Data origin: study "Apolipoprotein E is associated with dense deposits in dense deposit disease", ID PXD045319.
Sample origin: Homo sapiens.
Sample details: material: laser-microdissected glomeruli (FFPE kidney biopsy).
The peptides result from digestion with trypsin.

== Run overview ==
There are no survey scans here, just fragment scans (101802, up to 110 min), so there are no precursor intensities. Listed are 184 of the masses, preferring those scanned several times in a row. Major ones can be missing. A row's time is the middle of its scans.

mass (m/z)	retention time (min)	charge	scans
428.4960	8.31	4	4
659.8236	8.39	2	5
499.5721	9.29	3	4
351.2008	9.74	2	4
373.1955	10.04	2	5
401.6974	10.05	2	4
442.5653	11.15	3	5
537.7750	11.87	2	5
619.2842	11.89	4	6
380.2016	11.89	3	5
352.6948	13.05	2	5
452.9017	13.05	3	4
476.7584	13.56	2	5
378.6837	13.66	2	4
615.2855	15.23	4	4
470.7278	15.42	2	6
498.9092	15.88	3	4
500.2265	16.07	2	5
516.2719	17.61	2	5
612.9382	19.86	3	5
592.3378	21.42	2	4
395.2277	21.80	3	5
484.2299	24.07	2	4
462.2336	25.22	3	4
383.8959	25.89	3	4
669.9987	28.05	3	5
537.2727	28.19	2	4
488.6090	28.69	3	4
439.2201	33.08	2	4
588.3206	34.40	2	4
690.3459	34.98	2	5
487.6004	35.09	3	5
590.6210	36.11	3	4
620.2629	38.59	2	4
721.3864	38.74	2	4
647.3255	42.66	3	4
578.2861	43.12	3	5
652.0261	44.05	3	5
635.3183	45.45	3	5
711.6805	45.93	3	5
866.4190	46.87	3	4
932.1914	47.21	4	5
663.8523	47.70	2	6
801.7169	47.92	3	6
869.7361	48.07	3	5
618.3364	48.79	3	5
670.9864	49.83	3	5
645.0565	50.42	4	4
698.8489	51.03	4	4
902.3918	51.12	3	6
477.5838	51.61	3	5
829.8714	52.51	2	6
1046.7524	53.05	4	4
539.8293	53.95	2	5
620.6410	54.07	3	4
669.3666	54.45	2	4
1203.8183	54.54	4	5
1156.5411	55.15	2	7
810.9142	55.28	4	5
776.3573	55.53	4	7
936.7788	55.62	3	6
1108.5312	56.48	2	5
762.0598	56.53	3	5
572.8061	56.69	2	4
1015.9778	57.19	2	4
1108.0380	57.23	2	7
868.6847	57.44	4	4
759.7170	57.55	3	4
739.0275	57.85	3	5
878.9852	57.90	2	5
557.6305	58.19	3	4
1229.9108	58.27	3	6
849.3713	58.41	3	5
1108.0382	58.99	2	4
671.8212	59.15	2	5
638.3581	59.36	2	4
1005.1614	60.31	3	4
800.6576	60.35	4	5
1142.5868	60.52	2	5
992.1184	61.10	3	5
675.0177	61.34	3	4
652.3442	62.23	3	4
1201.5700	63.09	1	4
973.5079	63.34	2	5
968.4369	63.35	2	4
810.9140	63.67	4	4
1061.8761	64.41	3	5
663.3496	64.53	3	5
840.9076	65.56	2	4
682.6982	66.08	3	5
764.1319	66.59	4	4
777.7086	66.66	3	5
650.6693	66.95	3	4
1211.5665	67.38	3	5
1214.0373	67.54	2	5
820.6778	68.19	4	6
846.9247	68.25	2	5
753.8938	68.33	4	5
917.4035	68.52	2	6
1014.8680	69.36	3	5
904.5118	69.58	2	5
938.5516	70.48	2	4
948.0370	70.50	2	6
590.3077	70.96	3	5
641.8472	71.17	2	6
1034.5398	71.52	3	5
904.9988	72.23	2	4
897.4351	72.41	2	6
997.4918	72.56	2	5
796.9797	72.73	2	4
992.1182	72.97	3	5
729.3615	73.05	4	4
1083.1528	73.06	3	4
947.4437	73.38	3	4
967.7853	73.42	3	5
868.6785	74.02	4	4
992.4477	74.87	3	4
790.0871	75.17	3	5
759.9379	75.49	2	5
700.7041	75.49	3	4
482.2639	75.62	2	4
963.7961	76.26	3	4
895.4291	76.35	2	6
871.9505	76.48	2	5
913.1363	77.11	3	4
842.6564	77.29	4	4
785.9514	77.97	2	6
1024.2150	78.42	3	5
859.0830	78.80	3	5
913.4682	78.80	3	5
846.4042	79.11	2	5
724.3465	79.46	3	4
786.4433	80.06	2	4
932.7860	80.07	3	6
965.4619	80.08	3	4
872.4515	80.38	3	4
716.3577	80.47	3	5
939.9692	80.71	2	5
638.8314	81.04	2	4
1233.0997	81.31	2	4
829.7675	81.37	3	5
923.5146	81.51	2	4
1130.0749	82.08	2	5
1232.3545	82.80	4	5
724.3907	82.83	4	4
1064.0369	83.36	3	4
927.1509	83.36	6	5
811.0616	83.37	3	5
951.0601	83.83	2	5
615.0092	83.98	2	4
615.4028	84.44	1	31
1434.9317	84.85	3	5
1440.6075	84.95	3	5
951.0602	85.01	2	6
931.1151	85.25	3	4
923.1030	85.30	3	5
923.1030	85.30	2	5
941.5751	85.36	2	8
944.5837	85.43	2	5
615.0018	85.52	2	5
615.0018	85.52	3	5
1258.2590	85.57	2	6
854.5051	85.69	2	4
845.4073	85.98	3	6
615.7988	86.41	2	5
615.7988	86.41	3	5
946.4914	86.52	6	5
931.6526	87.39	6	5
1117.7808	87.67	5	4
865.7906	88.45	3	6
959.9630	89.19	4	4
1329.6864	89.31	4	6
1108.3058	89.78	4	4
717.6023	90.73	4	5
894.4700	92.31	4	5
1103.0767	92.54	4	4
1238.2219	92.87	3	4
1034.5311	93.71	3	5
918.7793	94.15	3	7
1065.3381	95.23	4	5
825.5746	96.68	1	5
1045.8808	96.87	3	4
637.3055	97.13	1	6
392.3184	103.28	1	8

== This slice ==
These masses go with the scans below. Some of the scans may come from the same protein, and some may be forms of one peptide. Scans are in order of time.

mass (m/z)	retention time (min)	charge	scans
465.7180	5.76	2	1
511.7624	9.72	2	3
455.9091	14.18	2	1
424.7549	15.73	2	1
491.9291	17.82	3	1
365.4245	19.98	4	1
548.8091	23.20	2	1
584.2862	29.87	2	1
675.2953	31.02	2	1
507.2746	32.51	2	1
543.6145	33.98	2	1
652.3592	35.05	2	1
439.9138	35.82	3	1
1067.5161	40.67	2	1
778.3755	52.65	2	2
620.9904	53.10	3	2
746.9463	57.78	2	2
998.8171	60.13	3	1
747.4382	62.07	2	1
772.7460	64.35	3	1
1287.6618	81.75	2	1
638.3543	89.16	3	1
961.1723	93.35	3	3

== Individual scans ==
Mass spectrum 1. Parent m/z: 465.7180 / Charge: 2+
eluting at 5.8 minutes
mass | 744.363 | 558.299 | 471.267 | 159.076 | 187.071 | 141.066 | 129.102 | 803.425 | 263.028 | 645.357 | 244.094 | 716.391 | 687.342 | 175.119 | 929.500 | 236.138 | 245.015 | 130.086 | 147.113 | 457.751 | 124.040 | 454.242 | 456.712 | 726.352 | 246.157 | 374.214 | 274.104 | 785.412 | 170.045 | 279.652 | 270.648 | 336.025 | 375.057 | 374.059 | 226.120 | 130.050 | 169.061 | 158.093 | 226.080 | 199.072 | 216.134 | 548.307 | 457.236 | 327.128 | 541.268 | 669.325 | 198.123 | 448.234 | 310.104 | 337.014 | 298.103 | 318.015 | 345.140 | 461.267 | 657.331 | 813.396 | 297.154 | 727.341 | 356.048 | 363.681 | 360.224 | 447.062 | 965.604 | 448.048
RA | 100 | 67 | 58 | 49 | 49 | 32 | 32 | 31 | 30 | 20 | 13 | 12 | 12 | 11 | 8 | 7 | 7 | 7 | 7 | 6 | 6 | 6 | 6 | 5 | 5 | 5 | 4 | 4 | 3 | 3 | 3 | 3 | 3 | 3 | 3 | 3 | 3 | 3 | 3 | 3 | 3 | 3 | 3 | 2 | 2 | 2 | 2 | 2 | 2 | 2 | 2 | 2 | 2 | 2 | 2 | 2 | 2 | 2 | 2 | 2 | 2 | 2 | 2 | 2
Best match: GEGESPQAR
Posterior probability: 99%
Not ruled out: nothing close
Protein: Vinculin (VCL, P18206)
Fragment matches:
175.119 → y1+
246.157 → y2+
374.214 → y3+
471.267 → y4+
236.138 → y4++
558.299 → y5+
279.652 → y5++
687.342 → y6+
744.363 → y7+
187.071 → b2+
244.094 → b3+
158.093 → y1-NH3+
454.242 → y4-NH3+
541.268 → y5-NH3+
270.648 → y5-H2O++
669.325 → y6-H2O+
726.352 → y7-H2O+
727.341 → y7-NH3+
363.681 → y7-H2O++
169.061 → b2-H2O+
226.080 → b3-H2O+
159.076 → a2+
456.712 → precursor-H2O++
198.123 → int. PQ-CO
226.120 → int. PQ
274.104 → int. GES
297.154 → int. PQA

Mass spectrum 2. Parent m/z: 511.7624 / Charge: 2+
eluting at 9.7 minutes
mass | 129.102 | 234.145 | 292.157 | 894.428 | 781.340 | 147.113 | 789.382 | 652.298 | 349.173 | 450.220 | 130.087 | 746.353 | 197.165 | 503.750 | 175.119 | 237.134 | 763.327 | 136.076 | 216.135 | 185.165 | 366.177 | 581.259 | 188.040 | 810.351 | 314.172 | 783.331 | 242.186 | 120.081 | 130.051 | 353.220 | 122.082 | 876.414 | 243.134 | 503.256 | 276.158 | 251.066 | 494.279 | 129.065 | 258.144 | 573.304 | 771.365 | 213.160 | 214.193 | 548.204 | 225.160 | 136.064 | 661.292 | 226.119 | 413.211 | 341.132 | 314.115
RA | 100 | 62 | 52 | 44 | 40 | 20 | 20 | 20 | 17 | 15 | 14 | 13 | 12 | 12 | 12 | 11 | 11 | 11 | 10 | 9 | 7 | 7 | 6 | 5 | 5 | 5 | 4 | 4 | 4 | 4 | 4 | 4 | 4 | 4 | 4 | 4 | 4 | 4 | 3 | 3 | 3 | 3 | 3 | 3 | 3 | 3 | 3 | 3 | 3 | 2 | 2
Best match: KLEAMTN[+0.9840]SK
Posterior probability: 99%
Not ruled out: nothing close
Protein: Vinculin (VCL, P18206)
Fragment matches:
147.113 → y1+
234.145 → y2+
349.173 → y3+
450.220 → y4+
581.259 → y5+
652.298 → y6+
781.340 → y7+
894.428 → y8+
242.186 → b2+
573.304 → b5+
789.382 → b7+
876.414 → b8+
129.102 → y1-H2O+
130.087 → y1-NH3+
216.135 → y2-H2O+
763.327 → y7-H2O+
225.160 → b2-NH3+
353.220 → b3-H2O+
771.365 → b7-H2O+
214.193 → a2+
503.256 → precursor-NH3++
243.134 → int. LE
314.172 → int. LEA

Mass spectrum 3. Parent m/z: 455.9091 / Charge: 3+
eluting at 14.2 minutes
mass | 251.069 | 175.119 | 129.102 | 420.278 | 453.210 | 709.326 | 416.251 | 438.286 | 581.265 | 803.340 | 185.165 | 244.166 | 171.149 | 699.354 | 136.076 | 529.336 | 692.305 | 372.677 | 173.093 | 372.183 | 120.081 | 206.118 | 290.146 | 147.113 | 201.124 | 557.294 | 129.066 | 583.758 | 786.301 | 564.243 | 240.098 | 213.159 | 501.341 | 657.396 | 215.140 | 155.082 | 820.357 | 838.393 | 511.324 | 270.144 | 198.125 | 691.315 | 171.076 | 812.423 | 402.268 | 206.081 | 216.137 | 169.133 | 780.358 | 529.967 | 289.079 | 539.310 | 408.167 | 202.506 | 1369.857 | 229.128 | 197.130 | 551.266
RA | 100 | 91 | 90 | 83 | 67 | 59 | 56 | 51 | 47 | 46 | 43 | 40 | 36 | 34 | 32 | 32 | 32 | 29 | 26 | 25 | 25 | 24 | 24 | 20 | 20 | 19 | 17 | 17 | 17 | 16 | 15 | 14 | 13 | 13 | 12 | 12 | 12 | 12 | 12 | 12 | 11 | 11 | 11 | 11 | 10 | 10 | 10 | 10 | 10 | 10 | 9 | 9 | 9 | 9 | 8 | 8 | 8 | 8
Best match: KSTVLQQQYN[+0.9840]R
Posterior probability: 99%
Not ruled out: nothing close
Protein: Talin-1 (TLN1, Q9Y490)
Fragment matches:
175.119 → y1+
290.146 → y2+
453.210 → y3+
581.265 → y4+
709.326 → y5+
216.137 → b2+
416.251 → b4+
529.336 → b5+
657.396 → b6+
564.243 → y4-NH3+
692.305 → y5-NH3+
820.357 → y6-NH3+
198.125 → b2-H2O+
511.324 → b5-H2O+
501.341 → a5+
136.076 → immonium Y

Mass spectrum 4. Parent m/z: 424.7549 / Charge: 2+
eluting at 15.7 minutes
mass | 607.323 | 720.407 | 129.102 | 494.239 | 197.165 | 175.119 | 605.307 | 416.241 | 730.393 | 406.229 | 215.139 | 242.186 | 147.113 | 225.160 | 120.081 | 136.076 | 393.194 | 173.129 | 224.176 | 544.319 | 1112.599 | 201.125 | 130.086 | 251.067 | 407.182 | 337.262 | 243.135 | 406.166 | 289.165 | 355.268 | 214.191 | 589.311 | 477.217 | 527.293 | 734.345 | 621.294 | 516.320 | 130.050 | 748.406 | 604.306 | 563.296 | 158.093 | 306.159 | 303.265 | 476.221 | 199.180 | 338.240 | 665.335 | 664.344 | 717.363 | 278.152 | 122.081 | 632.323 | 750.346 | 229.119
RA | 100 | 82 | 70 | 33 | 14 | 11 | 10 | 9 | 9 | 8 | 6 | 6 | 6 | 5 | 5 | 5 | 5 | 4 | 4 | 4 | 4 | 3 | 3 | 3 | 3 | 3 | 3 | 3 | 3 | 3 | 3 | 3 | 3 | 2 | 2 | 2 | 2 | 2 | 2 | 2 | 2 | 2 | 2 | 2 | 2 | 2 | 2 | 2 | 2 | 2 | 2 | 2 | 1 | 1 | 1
Best match: KLITSMR
Posterior probability: 99%
Not ruled out: nothing close
Protein: Talin-1 (TLN1, Q9Y490)
Fragment matches:
175.119 → y1+
306.159 → y2+
393.194 → y3+
494.239 → y4+
607.323 → y5+
720.407 → y6+
242.186 → b2+
355.268 → b3+
158.093 → y1-NH3+
477.217 → y4-NH3+
589.311 → y5-H2O+
224.176 → b2-H2O+
225.160 → b2-NH3+
337.262 → b3-H2O+
338.240 → b3-NH3+
214.191 → a2+
416.241 → precursor-NH3++
215.139 → int. IT

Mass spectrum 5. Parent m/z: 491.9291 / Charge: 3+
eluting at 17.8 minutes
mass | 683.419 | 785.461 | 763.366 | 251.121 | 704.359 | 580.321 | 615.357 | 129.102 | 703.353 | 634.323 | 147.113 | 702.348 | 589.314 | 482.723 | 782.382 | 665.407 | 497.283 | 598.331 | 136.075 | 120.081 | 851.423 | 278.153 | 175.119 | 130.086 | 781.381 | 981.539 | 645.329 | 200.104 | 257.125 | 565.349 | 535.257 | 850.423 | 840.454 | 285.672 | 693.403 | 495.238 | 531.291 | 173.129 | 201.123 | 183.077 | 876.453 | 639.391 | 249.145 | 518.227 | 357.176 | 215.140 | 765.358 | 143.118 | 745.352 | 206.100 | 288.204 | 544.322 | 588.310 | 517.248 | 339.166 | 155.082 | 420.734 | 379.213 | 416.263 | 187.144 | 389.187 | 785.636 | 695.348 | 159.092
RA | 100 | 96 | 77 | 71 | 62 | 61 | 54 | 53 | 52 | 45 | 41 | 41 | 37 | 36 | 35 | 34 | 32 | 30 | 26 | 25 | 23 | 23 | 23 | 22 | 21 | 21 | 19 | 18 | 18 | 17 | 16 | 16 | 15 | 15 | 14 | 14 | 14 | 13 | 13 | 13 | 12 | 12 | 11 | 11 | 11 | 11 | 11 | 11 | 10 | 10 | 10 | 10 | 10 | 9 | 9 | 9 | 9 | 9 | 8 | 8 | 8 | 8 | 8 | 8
Best match: RKPDTIEVQQ[+0.9840]MK
Posterior probability: 55%
Not ruled out: RKPDTIEVQ[+0.9840]QMK, 40%
Protein: Moesin (MSN, P26038) (or a close relative)
Fragment matches (best match):
147.113 → y1+
278.153 → y2+
535.257 → y4+
634.323 → y5+
763.366 → y6+
876.453 → y7+
497.283 → b4+
249.145 → b4++
598.331 → b5+
840.454 → b7+
420.734 → b7++
129.102 → y1-H2O+
130.086 → y1-NH3+
389.187 → y3-H2O+
517.248 → y4-H2O+
518.227 → y4-NH3+
745.352 → y6-H2O+
580.321 → b5-H2O+
693.403 → b6-H2O+
339.166 → int. EVQ-H2O
357.176 → int. EVQ

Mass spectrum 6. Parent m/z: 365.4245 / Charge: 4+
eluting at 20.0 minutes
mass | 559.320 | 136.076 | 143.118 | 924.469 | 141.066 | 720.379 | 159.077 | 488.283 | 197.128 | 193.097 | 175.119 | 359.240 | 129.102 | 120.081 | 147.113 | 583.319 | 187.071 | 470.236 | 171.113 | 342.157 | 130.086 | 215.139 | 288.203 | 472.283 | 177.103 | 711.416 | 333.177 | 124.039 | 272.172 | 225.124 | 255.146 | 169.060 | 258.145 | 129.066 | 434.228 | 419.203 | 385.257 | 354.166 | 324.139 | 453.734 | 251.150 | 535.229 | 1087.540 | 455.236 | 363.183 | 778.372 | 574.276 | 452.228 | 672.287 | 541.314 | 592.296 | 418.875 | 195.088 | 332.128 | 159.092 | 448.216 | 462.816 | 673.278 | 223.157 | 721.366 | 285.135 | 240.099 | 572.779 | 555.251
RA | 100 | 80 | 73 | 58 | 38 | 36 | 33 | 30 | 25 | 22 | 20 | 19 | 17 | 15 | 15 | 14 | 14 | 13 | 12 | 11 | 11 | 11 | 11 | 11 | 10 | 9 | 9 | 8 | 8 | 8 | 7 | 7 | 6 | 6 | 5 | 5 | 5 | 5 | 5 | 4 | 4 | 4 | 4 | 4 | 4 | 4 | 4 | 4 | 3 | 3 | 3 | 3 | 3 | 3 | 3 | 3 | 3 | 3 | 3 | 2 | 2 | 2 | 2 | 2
Best match: GEQGYGFHLHGEK
Posterior probability: 99%
Not ruled out: nothing close
Protein: Na(+)/H(+) exchange regulatory cofactor NHE-RF2 (NHERF2, Q15599)
Fragment matches:
147.113 → y1+
333.177 → y3+
470.236 → y4+
583.319 → y5+
720.379 → y6+
434.228 → y7++
924.469 → y8+
1087.540 → y9+
363.183 → y9+++
572.779 → y10++
187.071 → b2+
129.102 → y1-H2O+
130.086 → y1-NH3+
258.145 → y2-H2O+
452.228 → y4-H2O+
453.734 → y8-H2O++
169.060 → b2-H2O+
159.077 → a2+
342.157 → int. GFH
120.081 → immonium F
136.076 → immonium Y

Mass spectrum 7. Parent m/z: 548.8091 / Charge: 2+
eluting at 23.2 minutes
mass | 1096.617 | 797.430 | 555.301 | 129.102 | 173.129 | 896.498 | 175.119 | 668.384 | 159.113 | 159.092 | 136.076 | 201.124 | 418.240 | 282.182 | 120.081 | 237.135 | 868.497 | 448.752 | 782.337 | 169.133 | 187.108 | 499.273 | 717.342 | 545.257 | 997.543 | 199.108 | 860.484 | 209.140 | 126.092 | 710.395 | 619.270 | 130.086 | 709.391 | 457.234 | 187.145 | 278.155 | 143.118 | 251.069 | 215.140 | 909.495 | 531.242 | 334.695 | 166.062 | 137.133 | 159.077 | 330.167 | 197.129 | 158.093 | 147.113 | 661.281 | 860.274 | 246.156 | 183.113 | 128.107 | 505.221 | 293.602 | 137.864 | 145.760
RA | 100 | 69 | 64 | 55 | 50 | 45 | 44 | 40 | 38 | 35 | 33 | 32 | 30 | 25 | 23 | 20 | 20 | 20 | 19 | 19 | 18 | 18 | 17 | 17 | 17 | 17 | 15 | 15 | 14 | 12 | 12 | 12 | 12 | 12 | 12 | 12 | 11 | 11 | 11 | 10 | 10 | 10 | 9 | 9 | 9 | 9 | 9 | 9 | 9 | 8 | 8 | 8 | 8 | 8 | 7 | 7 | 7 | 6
Best match: VTVEIHGVSR
Posterior probability: 99%
Not ruled out: nothing close
Protein: 1-phosphatidylinositol 4,5-bisphosphate phosphodiesterase delta-1 (PLCD1, P51178)
Fragment matches:
175.119 → y1+
418.240 → y4+
555.301 → y5+
278.155 → y5++
668.384 → y6+
334.695 → y6++
797.430 → y7+
896.498 → y8+
448.752 → y8++
997.543 → y9+
499.273 → y9++
201.124 → b2+
158.093 → y1-NH3+
183.113 → b2-H2O+
282.182 → b3-H2O+
173.129 → a2+
1096.617 → precursor+
159.113 → int. VS-CO
187.108 → int. VS
330.167 → int. TVE

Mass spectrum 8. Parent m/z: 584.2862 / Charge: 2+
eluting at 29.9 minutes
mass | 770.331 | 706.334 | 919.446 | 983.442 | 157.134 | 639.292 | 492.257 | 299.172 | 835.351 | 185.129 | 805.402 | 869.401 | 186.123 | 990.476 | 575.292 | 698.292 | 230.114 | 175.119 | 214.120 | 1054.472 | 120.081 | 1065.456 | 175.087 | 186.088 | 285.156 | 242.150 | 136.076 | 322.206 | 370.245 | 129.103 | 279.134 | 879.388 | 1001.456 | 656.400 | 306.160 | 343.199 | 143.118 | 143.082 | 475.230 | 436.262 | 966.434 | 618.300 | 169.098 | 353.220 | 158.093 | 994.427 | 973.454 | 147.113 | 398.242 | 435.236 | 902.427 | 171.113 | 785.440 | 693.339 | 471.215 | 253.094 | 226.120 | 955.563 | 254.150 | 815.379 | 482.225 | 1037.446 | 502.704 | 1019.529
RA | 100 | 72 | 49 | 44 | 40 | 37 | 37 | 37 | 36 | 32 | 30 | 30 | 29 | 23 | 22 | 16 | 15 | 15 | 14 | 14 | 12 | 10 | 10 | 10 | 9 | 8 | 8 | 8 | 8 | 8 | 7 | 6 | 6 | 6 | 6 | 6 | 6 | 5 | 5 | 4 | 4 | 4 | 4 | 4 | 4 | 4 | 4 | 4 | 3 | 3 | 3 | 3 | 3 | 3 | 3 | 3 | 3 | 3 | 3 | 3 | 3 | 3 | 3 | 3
Best match: LANVMM[+15.9949]GPYR
Posterior probability: 99%
Not ruled out: nothing close
Protein: Vinculin (VCL, P18206)
Fragment matches:
175.119 → y1+
435.236 → y3+
492.257 → y4+
639.292 → y5+
770.331 → y6+
869.401 → y7+
983.442 → y8+
1054.472 → y9+
185.129 → b2+
299.172 → b3+
398.242 → b4+
158.093 → y1-NH3+
475.230 → y4-NH3+
575.292 → y5-CH4SO+
706.334 → y6-CH4SO+
805.402 → y7-CH4SO+
919.446 → y8-CH4SO+
990.476 → y9-CH4SO+
1037.446 → y9-NH3+
157.134 → a2+
370.245 → a4+
186.088 → int. AN
186.123 → int. NV-CO
214.120 → int. NV
285.156 → int. ANV
136.076 → immonium Y

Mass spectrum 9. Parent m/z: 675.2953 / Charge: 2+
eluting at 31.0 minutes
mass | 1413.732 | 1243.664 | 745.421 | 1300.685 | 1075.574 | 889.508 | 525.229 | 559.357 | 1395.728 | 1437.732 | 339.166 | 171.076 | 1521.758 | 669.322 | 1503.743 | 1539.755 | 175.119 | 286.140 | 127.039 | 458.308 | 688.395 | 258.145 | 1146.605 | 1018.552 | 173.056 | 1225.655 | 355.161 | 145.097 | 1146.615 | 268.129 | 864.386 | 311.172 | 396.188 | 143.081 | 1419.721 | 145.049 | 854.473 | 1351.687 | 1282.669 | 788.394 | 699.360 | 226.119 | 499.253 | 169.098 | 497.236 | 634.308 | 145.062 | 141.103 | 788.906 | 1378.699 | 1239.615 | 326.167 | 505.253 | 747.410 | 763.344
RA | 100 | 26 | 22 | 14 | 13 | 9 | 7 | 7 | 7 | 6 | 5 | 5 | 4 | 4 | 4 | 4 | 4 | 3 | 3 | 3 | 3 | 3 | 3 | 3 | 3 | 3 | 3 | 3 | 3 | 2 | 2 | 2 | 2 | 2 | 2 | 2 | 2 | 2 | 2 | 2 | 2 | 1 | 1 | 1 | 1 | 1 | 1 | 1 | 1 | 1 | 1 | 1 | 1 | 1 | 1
Best match: [-17.0265]-QLTC[+57.0215]TEEMAQR
Posterior probability: 90%
Not ruled out: nothing close
Protein: Na(+)/H(+) exchange regulatory cofactor NHE-RF2 (NHERF2, Q15599)
Fragment matches:
175.119 → y1+
505.253 → y4+
634.308 → y5+
763.344 → y6+
864.386 → y7+
326.167 → b3+

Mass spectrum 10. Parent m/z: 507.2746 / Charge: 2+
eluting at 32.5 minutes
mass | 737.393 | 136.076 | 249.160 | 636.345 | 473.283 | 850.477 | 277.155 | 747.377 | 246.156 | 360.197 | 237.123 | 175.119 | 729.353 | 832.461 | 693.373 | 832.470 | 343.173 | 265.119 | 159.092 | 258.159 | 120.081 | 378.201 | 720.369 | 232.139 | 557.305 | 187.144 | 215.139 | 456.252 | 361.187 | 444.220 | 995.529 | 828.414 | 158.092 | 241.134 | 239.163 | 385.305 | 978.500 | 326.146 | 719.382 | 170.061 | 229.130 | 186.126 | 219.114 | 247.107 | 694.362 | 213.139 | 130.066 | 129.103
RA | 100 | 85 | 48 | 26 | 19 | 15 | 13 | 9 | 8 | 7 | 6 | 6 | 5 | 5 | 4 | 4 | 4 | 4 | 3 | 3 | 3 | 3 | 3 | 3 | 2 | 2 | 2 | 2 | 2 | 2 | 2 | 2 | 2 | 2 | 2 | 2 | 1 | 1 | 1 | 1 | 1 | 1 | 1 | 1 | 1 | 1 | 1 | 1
Best match: YLTYLNAR
Posterior probability: 99%
Not ruled out: nothing close
Protein: Choline transporter-like protein 2 (SLC44A2, Q8IWA5)
Fragment matches:
175.119 → y1+
246.156 → y2+
360.197 → y3+
473.283 → y4+
636.345 → y5+
737.393 → y6+
850.477 → y7+
277.155 → b2+
378.201 → b3+
158.092 → y1-NH3+
229.130 → y2-NH3+
343.173 → y3-NH3+
456.252 → y4-NH3+
719.382 → y6-H2O+
720.369 → y6-NH3+
832.470 → y7-H2O+
249.160 → a2+
187.144 → int. LT-CO
215.139 → int. LT
237.123 → int. TY-CO
247.107 → int. TY-H2O
265.119 → int. TY
136.076 → immonium Y

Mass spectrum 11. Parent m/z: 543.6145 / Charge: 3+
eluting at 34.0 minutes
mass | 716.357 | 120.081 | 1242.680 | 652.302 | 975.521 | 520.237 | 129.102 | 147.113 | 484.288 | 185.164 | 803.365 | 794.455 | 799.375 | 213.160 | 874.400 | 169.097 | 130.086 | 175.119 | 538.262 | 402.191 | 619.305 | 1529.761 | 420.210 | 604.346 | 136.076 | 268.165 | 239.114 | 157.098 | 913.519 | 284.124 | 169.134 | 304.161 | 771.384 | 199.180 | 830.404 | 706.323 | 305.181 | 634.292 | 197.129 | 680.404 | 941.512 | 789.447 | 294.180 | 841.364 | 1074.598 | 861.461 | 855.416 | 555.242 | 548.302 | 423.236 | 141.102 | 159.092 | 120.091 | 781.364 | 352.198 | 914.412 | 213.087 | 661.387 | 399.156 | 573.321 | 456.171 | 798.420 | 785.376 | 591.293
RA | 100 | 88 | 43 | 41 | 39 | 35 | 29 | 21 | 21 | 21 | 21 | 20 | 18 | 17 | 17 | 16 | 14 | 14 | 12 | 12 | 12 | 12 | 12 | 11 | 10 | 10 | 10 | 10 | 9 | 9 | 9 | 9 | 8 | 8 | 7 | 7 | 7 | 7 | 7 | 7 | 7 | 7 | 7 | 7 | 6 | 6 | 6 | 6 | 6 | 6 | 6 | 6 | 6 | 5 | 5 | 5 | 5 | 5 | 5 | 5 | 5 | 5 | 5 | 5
Best match: VGDDPAVWQLKN[+0.9840]SAK
Posterior probability: 99%
Not ruled out: nothing close
Protein: Talin-1 (TLN1, Q9Y490)
Fragment matches:
147.113 → y1+
305.181 → y3+
420.210 → y4+
548.302 → y5+
661.387 → y6+
789.447 → y7+
975.521 → y8+
1074.598 → y9+
573.321 → y10++
1242.680 → y11+
1529.761 → y14+
157.098 → b2+
555.242 → b6+
130.086 → y1-NH3+
129.102 → a2+
268.165 → int. PAV
284.124 → int. DPA
159.092 → immonium W

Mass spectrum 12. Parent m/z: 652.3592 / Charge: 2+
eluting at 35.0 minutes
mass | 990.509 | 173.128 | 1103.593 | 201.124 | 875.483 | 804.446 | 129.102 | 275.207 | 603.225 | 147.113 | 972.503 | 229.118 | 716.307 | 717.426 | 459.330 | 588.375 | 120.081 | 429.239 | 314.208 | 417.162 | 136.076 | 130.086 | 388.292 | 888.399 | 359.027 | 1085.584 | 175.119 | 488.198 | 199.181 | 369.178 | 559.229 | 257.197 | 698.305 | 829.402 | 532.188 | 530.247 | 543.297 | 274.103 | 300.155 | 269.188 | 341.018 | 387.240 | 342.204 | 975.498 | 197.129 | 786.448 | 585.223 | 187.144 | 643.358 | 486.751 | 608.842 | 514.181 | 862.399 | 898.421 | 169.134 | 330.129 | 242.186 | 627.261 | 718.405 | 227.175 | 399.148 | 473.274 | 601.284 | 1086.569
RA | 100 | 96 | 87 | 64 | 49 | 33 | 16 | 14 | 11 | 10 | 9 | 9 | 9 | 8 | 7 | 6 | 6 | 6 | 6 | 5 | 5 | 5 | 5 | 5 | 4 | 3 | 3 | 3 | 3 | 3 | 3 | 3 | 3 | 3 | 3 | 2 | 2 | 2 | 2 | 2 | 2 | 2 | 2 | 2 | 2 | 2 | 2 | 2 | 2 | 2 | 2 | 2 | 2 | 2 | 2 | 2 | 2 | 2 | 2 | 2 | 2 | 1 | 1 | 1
Best match: SLLDASEEAIKK
Posterior probability: 99%
Not ruled out: nothing close
Protein: Vinculin (VCL, P18206)
Fragment matches:
147.113 → y1+
275.207 → y2+
388.292 → y3+
459.330 → y4+
588.375 → y5+
804.446 → y7+
875.483 → y8+
990.509 → y9+
1103.593 → y10+
608.842 → y11++
201.124 → b2+
314.208 → b3+
429.239 → b4+
129.102 → y1-H2O+
130.086 → y1-NH3+
257.197 → y2-H2O+
972.503 → y9-H2O+
486.751 → y9-H2O++
1085.584 → y10-H2O+
1086.569 → y10-NH3+
543.297 → y10-H2O++
898.421 → b9-H2O+
173.128 → a2+
643.358 → precursor-H2O++
199.181 → int. LL-CO
227.175 → int. LL
229.118 → int. LD
242.186 → int. IK
274.103 → int. DAS
300.155 → int. LDA
330.129 → int. EEA
342.204 → int. LLD
417.162 → int. ASEE

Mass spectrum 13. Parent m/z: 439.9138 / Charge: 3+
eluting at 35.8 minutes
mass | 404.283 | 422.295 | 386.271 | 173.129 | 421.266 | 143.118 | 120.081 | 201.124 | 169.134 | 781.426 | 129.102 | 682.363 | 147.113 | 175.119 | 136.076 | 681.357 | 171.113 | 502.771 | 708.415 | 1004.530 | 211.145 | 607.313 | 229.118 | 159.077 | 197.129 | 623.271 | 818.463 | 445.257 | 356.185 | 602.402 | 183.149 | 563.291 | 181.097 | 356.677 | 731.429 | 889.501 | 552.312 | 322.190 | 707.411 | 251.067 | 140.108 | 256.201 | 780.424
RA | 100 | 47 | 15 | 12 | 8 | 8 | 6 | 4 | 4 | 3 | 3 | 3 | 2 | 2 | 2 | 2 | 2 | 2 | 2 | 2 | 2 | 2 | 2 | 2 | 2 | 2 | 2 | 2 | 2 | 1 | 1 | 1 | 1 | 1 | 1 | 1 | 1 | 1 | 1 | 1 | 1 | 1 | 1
Best match: SLLDASEEAIK[+14.0157]K
Posterior probability: 25%
Not ruled out: SLLDASE[+14.0157]EAIKK, 5%; SLLDASEE[+14.0157]AIKK, 5%; none of these, 65%
Protein: Vinculin (VCL, P18206), if the peptide is right
Fragment matches (best match):
147.113 → y1+
731.429 → y6+
818.463 → y7+
889.501 → y8+
445.257 → y8++
1004.530 → y9+
502.771 → y9++
201.124 → b2+
129.102 → y1-H2O+
173.129 → a2+

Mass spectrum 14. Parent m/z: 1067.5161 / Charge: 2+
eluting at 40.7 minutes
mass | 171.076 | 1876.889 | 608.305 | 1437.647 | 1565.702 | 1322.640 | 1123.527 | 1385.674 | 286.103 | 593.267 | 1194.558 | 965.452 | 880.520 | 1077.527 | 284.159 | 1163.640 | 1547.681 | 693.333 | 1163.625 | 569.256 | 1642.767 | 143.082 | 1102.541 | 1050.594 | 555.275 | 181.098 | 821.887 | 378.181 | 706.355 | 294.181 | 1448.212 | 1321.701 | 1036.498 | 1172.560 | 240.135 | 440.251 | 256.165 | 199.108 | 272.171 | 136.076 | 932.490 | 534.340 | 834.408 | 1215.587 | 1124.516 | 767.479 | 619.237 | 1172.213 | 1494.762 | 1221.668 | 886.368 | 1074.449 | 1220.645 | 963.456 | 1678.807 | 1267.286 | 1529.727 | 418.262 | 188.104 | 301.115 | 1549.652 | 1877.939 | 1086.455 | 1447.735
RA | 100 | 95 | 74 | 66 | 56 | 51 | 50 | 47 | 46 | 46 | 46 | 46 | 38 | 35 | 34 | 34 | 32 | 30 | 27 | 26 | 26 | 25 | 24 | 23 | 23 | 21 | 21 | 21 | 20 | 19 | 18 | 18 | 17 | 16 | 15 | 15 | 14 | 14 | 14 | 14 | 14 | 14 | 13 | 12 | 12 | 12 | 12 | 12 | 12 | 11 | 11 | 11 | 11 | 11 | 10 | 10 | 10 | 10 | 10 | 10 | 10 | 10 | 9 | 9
Best match: ASVPTIQDQASAMQLSQC[+57.0215]AK
Posterior probability: 99%
Not ruled out: nothing close
Protein: Talin-1 (TLN1, Q9Y490)
Fragment matches:
378.181 → y3+
593.267 → y5+
706.355 → y6+
834.408 → y7+
965.452 → y8+
1036.498 → y9+
1123.527 → y10+
1194.558 → y11+
1437.647 → y13+
1565.702 → y14+
1678.807 → y15+
1876.889 → y17+
1547.681 → y14-H2O+
240.135 → b3-H2O+
284.159 → int. SVP
440.251 → int. PTIQ
555.275 → int. PTIQD

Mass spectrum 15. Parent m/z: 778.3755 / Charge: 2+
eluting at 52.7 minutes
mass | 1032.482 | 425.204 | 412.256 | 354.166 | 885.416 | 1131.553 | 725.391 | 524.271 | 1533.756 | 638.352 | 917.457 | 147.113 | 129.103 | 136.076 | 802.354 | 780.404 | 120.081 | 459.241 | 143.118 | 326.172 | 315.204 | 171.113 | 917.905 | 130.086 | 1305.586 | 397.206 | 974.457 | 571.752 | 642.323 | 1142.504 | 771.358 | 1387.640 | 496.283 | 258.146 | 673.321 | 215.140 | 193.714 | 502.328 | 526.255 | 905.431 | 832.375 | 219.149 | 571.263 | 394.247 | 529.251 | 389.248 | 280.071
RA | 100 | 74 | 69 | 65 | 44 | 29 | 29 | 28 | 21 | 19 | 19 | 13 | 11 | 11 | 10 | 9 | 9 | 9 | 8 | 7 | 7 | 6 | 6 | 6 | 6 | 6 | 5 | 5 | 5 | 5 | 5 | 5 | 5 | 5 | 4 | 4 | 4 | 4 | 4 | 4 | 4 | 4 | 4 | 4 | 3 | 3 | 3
Best match: [-17.0265]-QELAVFC[+57.0215]SPEPPAK
Posterior probability: 99%
Not ruled out: nothing close
Protein: Talin-1 (TLN1, Q9Y490)
Fragment matches:
147.113 → y1+
315.204 → y3+
412.256 → y4+
638.352 → y6+
725.391 → y7+
885.416 → y8+
1032.482 → y9+
1131.553 → y10+
354.166 → b3+
425.204 → b4+
524.271 → b5+
129.103 → y1-H2O+
130.086 → y1-NH3+
394.247 → y4-H2O+
326.172 → a3+
397.206 → a4+
143.118 → int. AV-CO
171.113 → int. AV
120.081 → immonium F

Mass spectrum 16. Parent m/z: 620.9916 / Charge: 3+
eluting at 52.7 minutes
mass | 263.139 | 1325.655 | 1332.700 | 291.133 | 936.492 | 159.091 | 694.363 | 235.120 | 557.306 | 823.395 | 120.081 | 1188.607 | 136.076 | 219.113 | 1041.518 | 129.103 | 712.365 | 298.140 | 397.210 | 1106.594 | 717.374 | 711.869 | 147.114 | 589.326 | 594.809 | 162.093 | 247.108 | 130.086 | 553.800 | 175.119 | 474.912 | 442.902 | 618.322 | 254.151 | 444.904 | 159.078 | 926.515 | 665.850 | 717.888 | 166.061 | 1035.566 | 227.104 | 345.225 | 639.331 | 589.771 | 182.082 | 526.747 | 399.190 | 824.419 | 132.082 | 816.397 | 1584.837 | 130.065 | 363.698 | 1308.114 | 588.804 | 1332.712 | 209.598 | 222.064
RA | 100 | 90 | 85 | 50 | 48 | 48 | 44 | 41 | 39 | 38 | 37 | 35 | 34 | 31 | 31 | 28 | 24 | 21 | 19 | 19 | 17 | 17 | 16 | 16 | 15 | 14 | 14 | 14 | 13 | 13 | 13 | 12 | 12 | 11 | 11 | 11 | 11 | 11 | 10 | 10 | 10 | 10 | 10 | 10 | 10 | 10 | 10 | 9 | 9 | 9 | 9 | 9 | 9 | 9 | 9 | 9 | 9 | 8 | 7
Best match: AGLWTPEAVIEHPDAVR
Posterior probability: 99%
Not ruled out: nothing close
Protein: S-methylmethionine--homocysteine S-methyltransferase BHMT2 (BHMT2, Q9H2M3)
Fragment matches:
175.119 → y1+
345.225 → y3+
557.306 → y5+
694.363 → y6+
936.492 → y8+
1035.566 → y9+
1106.594 → y10+
553.800 → y10++
618.322 → y11++
1332.700 → y12+
717.374 → y13++
298.140 → int. PEA
397.210 → int. PEAV
399.190 → int. TPEA
639.331 → int. PEAVIE
159.091 → immonium W

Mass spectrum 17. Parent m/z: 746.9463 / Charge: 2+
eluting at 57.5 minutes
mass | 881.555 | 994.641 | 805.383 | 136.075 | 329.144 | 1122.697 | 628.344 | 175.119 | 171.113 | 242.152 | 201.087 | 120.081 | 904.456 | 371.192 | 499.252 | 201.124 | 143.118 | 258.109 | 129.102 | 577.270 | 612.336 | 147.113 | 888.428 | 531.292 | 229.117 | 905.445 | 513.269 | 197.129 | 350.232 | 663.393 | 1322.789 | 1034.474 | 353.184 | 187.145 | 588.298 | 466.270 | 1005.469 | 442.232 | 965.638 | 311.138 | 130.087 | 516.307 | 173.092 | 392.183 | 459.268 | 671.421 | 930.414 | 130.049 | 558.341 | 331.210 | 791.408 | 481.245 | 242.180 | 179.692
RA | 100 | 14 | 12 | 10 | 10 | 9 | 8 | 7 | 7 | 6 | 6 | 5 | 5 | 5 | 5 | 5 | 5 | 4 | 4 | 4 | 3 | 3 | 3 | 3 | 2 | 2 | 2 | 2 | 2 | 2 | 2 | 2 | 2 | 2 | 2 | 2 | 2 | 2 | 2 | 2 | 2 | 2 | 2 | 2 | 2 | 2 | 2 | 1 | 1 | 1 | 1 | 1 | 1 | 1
Best match: AVAEQIPLLVQGVR
Posterior probability: 99%
Not ruled out: nothing close
Protein: Talin-1 (TLN1, Q9Y490)
Fragment matches:
175.119 → y1+
331.210 → y3+
459.268 → y4+
558.341 → y5+
671.421 → y6+
881.555 → y8+
994.641 → y9+
1122.697 → y10+
1322.789 → y12+
171.113 → b2+
242.152 → b3+
371.192 → b4+
499.252 → b5+
612.336 → b6+
353.184 → b4-H2O+
481.245 → b5-H2O+
143.118 → a2+
173.092 → int. AE-CO
201.087 → int. AE
258.109 → int. EQ
311.138 → int. AEQ-H2O
329.144 → int. AEQ
442.232 → int. AEQI

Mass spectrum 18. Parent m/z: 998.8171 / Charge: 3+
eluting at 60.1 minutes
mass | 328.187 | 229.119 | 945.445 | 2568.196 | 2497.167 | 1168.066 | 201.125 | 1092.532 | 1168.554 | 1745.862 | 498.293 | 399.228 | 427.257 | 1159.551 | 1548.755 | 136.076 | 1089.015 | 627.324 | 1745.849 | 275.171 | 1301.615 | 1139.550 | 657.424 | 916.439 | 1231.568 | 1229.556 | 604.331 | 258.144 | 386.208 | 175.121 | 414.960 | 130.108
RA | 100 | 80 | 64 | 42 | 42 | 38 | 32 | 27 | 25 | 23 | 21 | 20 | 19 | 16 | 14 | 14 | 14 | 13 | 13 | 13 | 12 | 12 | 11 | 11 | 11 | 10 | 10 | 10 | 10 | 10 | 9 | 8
Best match: DLVVAYGTTENSPVTFAHFPEDTVEQK
Posterior probability: 90%
Not ruled out: nothing close
Protein: Medium-chain acyl-CoA ligase ACSF2, mitochondrial (ACSF2, Q96CM8)
Fragment matches:
275.171 → y2+
604.331 → y5+
945.445 → y8+
1092.532 → y9+
1229.556 → y10+
1548.755 → y13+
916.439 → y16++
2497.167 → y22+
2568.196 → y23+
229.119 → b2+
328.187 → b3+
427.257 → b4+
498.293 → b5+
258.144 → y2-NH3+
386.208 → y3-H2O+
201.125 → a2+
136.076 → immonium Y

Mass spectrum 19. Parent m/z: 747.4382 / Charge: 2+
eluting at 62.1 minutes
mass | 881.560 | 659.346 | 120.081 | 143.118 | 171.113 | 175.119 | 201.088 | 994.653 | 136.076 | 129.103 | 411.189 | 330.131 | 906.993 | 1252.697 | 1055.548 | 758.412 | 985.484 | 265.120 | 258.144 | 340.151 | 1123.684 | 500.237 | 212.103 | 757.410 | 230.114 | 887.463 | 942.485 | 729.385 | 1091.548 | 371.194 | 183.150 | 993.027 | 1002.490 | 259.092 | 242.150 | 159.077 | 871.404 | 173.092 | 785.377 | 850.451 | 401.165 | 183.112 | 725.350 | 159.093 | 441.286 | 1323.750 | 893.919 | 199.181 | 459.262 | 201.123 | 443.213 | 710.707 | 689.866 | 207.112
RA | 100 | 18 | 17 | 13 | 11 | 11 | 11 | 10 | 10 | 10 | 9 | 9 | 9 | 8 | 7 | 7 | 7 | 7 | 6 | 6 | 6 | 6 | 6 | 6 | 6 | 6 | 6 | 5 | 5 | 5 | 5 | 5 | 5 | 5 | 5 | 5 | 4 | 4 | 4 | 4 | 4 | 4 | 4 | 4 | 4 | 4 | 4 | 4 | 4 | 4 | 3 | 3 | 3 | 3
Against scan 17, this peptide measures about 0.98 Da heavier. Shared peaks include that scan's b2+, b3+, b4+, y1+, y4+, y8+ and y9+. Moved by the same mass: scan 17's b5+ to 500.237, y10+ to 1123.684, y12+ to 1323.750.
Best match: AVAEQ[+0.9840]IPLLVQGVR
Posterior probability: 99%
Not ruled out: nothing close
Protein: Talin-1 (TLN1, Q9Y490)
Fragment matches:
175.119 → y1+
459.262 → y4+
881.560 → y8+
441.286 → y8++
994.653 → y9+
1123.684 → y10+
1323.750 → y12+
171.113 → b2+
242.150 → b3+
371.194 → b4+
500.237 → b5+
143.118 → a2+
173.092 → int. AE-CO
201.088 → int. AE
259.092 → int. EQ[+0.9840]
330.131 → int. AEQ[+0.9840]
443.213 → int. AEQ[+0.9840]I

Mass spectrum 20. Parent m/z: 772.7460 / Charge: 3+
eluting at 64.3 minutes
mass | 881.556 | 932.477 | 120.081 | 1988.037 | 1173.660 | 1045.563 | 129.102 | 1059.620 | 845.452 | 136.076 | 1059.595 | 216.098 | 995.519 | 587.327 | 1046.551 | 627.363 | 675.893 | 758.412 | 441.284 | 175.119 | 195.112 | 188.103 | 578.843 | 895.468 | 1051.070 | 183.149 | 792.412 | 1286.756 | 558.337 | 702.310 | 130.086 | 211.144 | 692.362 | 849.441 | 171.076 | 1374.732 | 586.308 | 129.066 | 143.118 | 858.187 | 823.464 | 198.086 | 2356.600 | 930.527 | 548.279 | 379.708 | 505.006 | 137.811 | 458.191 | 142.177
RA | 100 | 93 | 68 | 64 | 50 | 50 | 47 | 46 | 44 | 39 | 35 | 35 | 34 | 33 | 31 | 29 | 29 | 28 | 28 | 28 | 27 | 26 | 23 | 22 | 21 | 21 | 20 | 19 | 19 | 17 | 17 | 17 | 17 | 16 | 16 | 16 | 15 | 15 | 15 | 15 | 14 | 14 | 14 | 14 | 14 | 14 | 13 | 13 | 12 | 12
Best match: NTLDNDIMLIKLSSPATLNSR
Posterior probability: 90%
Not ruled out: nothing close
Protein: Trypsin (P00761, Sus scrofa), a common contaminant
Fragment matches:
175.119 → y1+
758.412 → y7+
379.708 → y7++
845.452 → y8+
932.477 → y9+
1045.563 → y10+
1173.660 → y11+
587.327 → y11++
1286.756 → y12+
1988.037 → y18+
1051.070 → y19++
216.098 → b2+
198.086 → b2-H2O+
188.103 → a2+
458.191 → int. LDND

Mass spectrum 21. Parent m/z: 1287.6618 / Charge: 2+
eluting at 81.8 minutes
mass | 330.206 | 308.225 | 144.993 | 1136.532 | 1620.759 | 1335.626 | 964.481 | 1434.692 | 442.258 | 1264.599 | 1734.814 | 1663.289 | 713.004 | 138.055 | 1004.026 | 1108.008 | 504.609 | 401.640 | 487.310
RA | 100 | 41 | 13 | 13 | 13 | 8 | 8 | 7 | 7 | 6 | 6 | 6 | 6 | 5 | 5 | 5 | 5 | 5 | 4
Best match: AVSSAIAQLLGEVAQGN[+0.9840]ENYAGIAAR
Posterior probability: 55%
Not ruled out: none of these, 45%
Protein: Talin-1 (TLN1, Q9Y490), if the peptide is right
Fragment matches:
964.481 → y9+
1136.532 → y11+
1264.599 → y12+
1335.626 → y13+
1434.692 → y14+
1620.759 → y16+

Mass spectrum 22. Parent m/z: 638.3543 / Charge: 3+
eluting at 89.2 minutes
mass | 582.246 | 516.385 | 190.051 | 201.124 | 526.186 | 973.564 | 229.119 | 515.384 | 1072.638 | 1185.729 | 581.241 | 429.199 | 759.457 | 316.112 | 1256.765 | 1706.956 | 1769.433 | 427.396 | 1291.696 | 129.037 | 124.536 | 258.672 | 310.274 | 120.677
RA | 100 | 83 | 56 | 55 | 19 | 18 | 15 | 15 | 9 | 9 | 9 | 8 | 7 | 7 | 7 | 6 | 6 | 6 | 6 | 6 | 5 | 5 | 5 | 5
Best match: DLADELALVDVIEDK[+14.0157]LK
Posterior probability: 25%
Not ruled out: DLADELALVDVIE[+14.0157]DKLK, 5%; none of these, 70%
Protein: L-lactate dehydrogenase A chain (LDHA, P00338), if the peptide is right
Fragment matches (best match):
759.457 → y6+
973.564 → y8+
1072.638 → y9+
1185.729 → y10+
1256.765 → y11+
229.119 → b2+
201.124 → a2+

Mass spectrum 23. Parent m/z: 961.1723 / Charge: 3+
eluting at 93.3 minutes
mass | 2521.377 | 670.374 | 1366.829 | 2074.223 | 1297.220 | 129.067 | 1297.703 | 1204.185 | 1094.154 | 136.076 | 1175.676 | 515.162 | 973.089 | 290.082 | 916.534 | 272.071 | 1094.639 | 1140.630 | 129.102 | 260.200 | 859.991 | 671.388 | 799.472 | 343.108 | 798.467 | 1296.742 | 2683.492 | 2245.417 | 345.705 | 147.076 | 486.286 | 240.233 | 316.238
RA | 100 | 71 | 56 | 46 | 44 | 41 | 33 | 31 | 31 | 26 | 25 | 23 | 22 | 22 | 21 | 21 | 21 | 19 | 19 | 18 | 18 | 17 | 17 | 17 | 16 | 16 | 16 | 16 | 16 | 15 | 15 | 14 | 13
Best match: EC[+57.0215]ANGYLELLDHVLLTLQ[+0.9840]KPSPELK
Posterior probability: 40%
Not ruled out: none of these, 60%
Protein: Talin-1 (TLN1, Q9Y490), if the peptide is right
Fragment matches:
260.200 → y2+
486.286 → y4+
670.374 → y6+
798.467 → y7+
859.991 → y15++
916.534 → y16++
973.089 → y17++
1094.154 → y19++
1175.676 → y20++
1204.185 → y21++
2521.377 → y22+
1296.742 → y23++
290.082 → b2+
129.102 → y1-H2O+
272.071 → b2-H2O+
343.108 → b3-H2O+
515.162 → b5-NH3+
136.076 → immonium Y
799.472 → y7+ iso1

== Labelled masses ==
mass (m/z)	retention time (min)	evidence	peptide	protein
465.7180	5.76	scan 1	GEGESPQAR	VCL
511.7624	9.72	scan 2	KLEAMTN[+0.9840]SK	VCL
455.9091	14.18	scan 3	KSTVLQQQYN[+0.9840]R	TLN1
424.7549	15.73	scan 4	KLITSMR	TLN1
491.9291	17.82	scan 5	RKPDTIEVQQ[+0.9840]MK (site uncertain)	MSN (or a close relative)
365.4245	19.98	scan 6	GEQGYGFHLHGEK	NHERF2
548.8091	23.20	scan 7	VTVEIHGVSR	PLCD1
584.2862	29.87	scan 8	LANVMM[+15.9949]GPYR	VCL
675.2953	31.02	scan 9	[-17.0265]-QLTC[+57.0215]TEEMAQR	NHERF2
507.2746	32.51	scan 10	YLTYLNAR	SLC44A2
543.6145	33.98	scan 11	VGDDPAVWQLKN[+0.9840]SAK	TLN1
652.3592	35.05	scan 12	SLLDASEEAIKK	VCL
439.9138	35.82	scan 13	SLLDASEEAIK[+14.0157]K (only a guess)	VCL, if the peptide is right
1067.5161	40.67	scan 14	ASVPTIQDQASAMQLSQC[+57.0215]AK	TLN1
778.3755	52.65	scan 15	[-17.0265]-QELAVFC[+57.0215]SPEPPAK	TLN1
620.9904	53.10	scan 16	AGLWTPEAVIEHPDAVR	BHMT2
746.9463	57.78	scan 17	AVAEQIPLLVQGVR	TLN1
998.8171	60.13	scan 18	DLVVAYGTTENSPVTFAHFPEDTVEQK	ACSF2
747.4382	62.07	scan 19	AVAEQ[+0.9840]IPLLVQGVR	TLN1
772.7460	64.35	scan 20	NTLDNDIMLIKLSSPATLNSR	Trypsin (P00761) of Sus scrofa, a contaminant
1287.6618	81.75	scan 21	AVSSAIAQLLGEVAQGN[+0.9840]ENYAGIAAR (uncertain)	TLN1, if the peptide is right
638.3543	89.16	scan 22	DLADELALVDVIEDK[+14.0157]LK (only a guess)	LDHA, if the peptide is right
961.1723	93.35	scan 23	EC[+57.0215]ANGYLELLDHVLLTLQ[+0.9840]KPSPELK (only a guess)	TLN1, if the peptide is right

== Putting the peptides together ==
- Scans 1, 2, 8 and 12: 4 peptides of Vinculin (VCL, P18206). These scans cover residues 373-381, 529-538, 562-570 and 721-732 of its 1134 residues. Scan 13 may belong here too.
- Scans 3, 4, 11, 14, 15, 17 and 19: 6 peptides of Talin-1 (TLN1, Q9Y490). These scans cover residues 428-438, 958-971, 1006-1025, 1646-1652, 2105-2119 and 2155-2168 of its 2541 residues. Scans 21 and 23 may belong here too.
- Scans 6 and 9: 2 peptides of Na(+)/H(+) exchange regulatory cofactor NHE-RF2 (NHERF2, Q15599). These scans cover residues 17-29 and 100-110 of its 337 residues.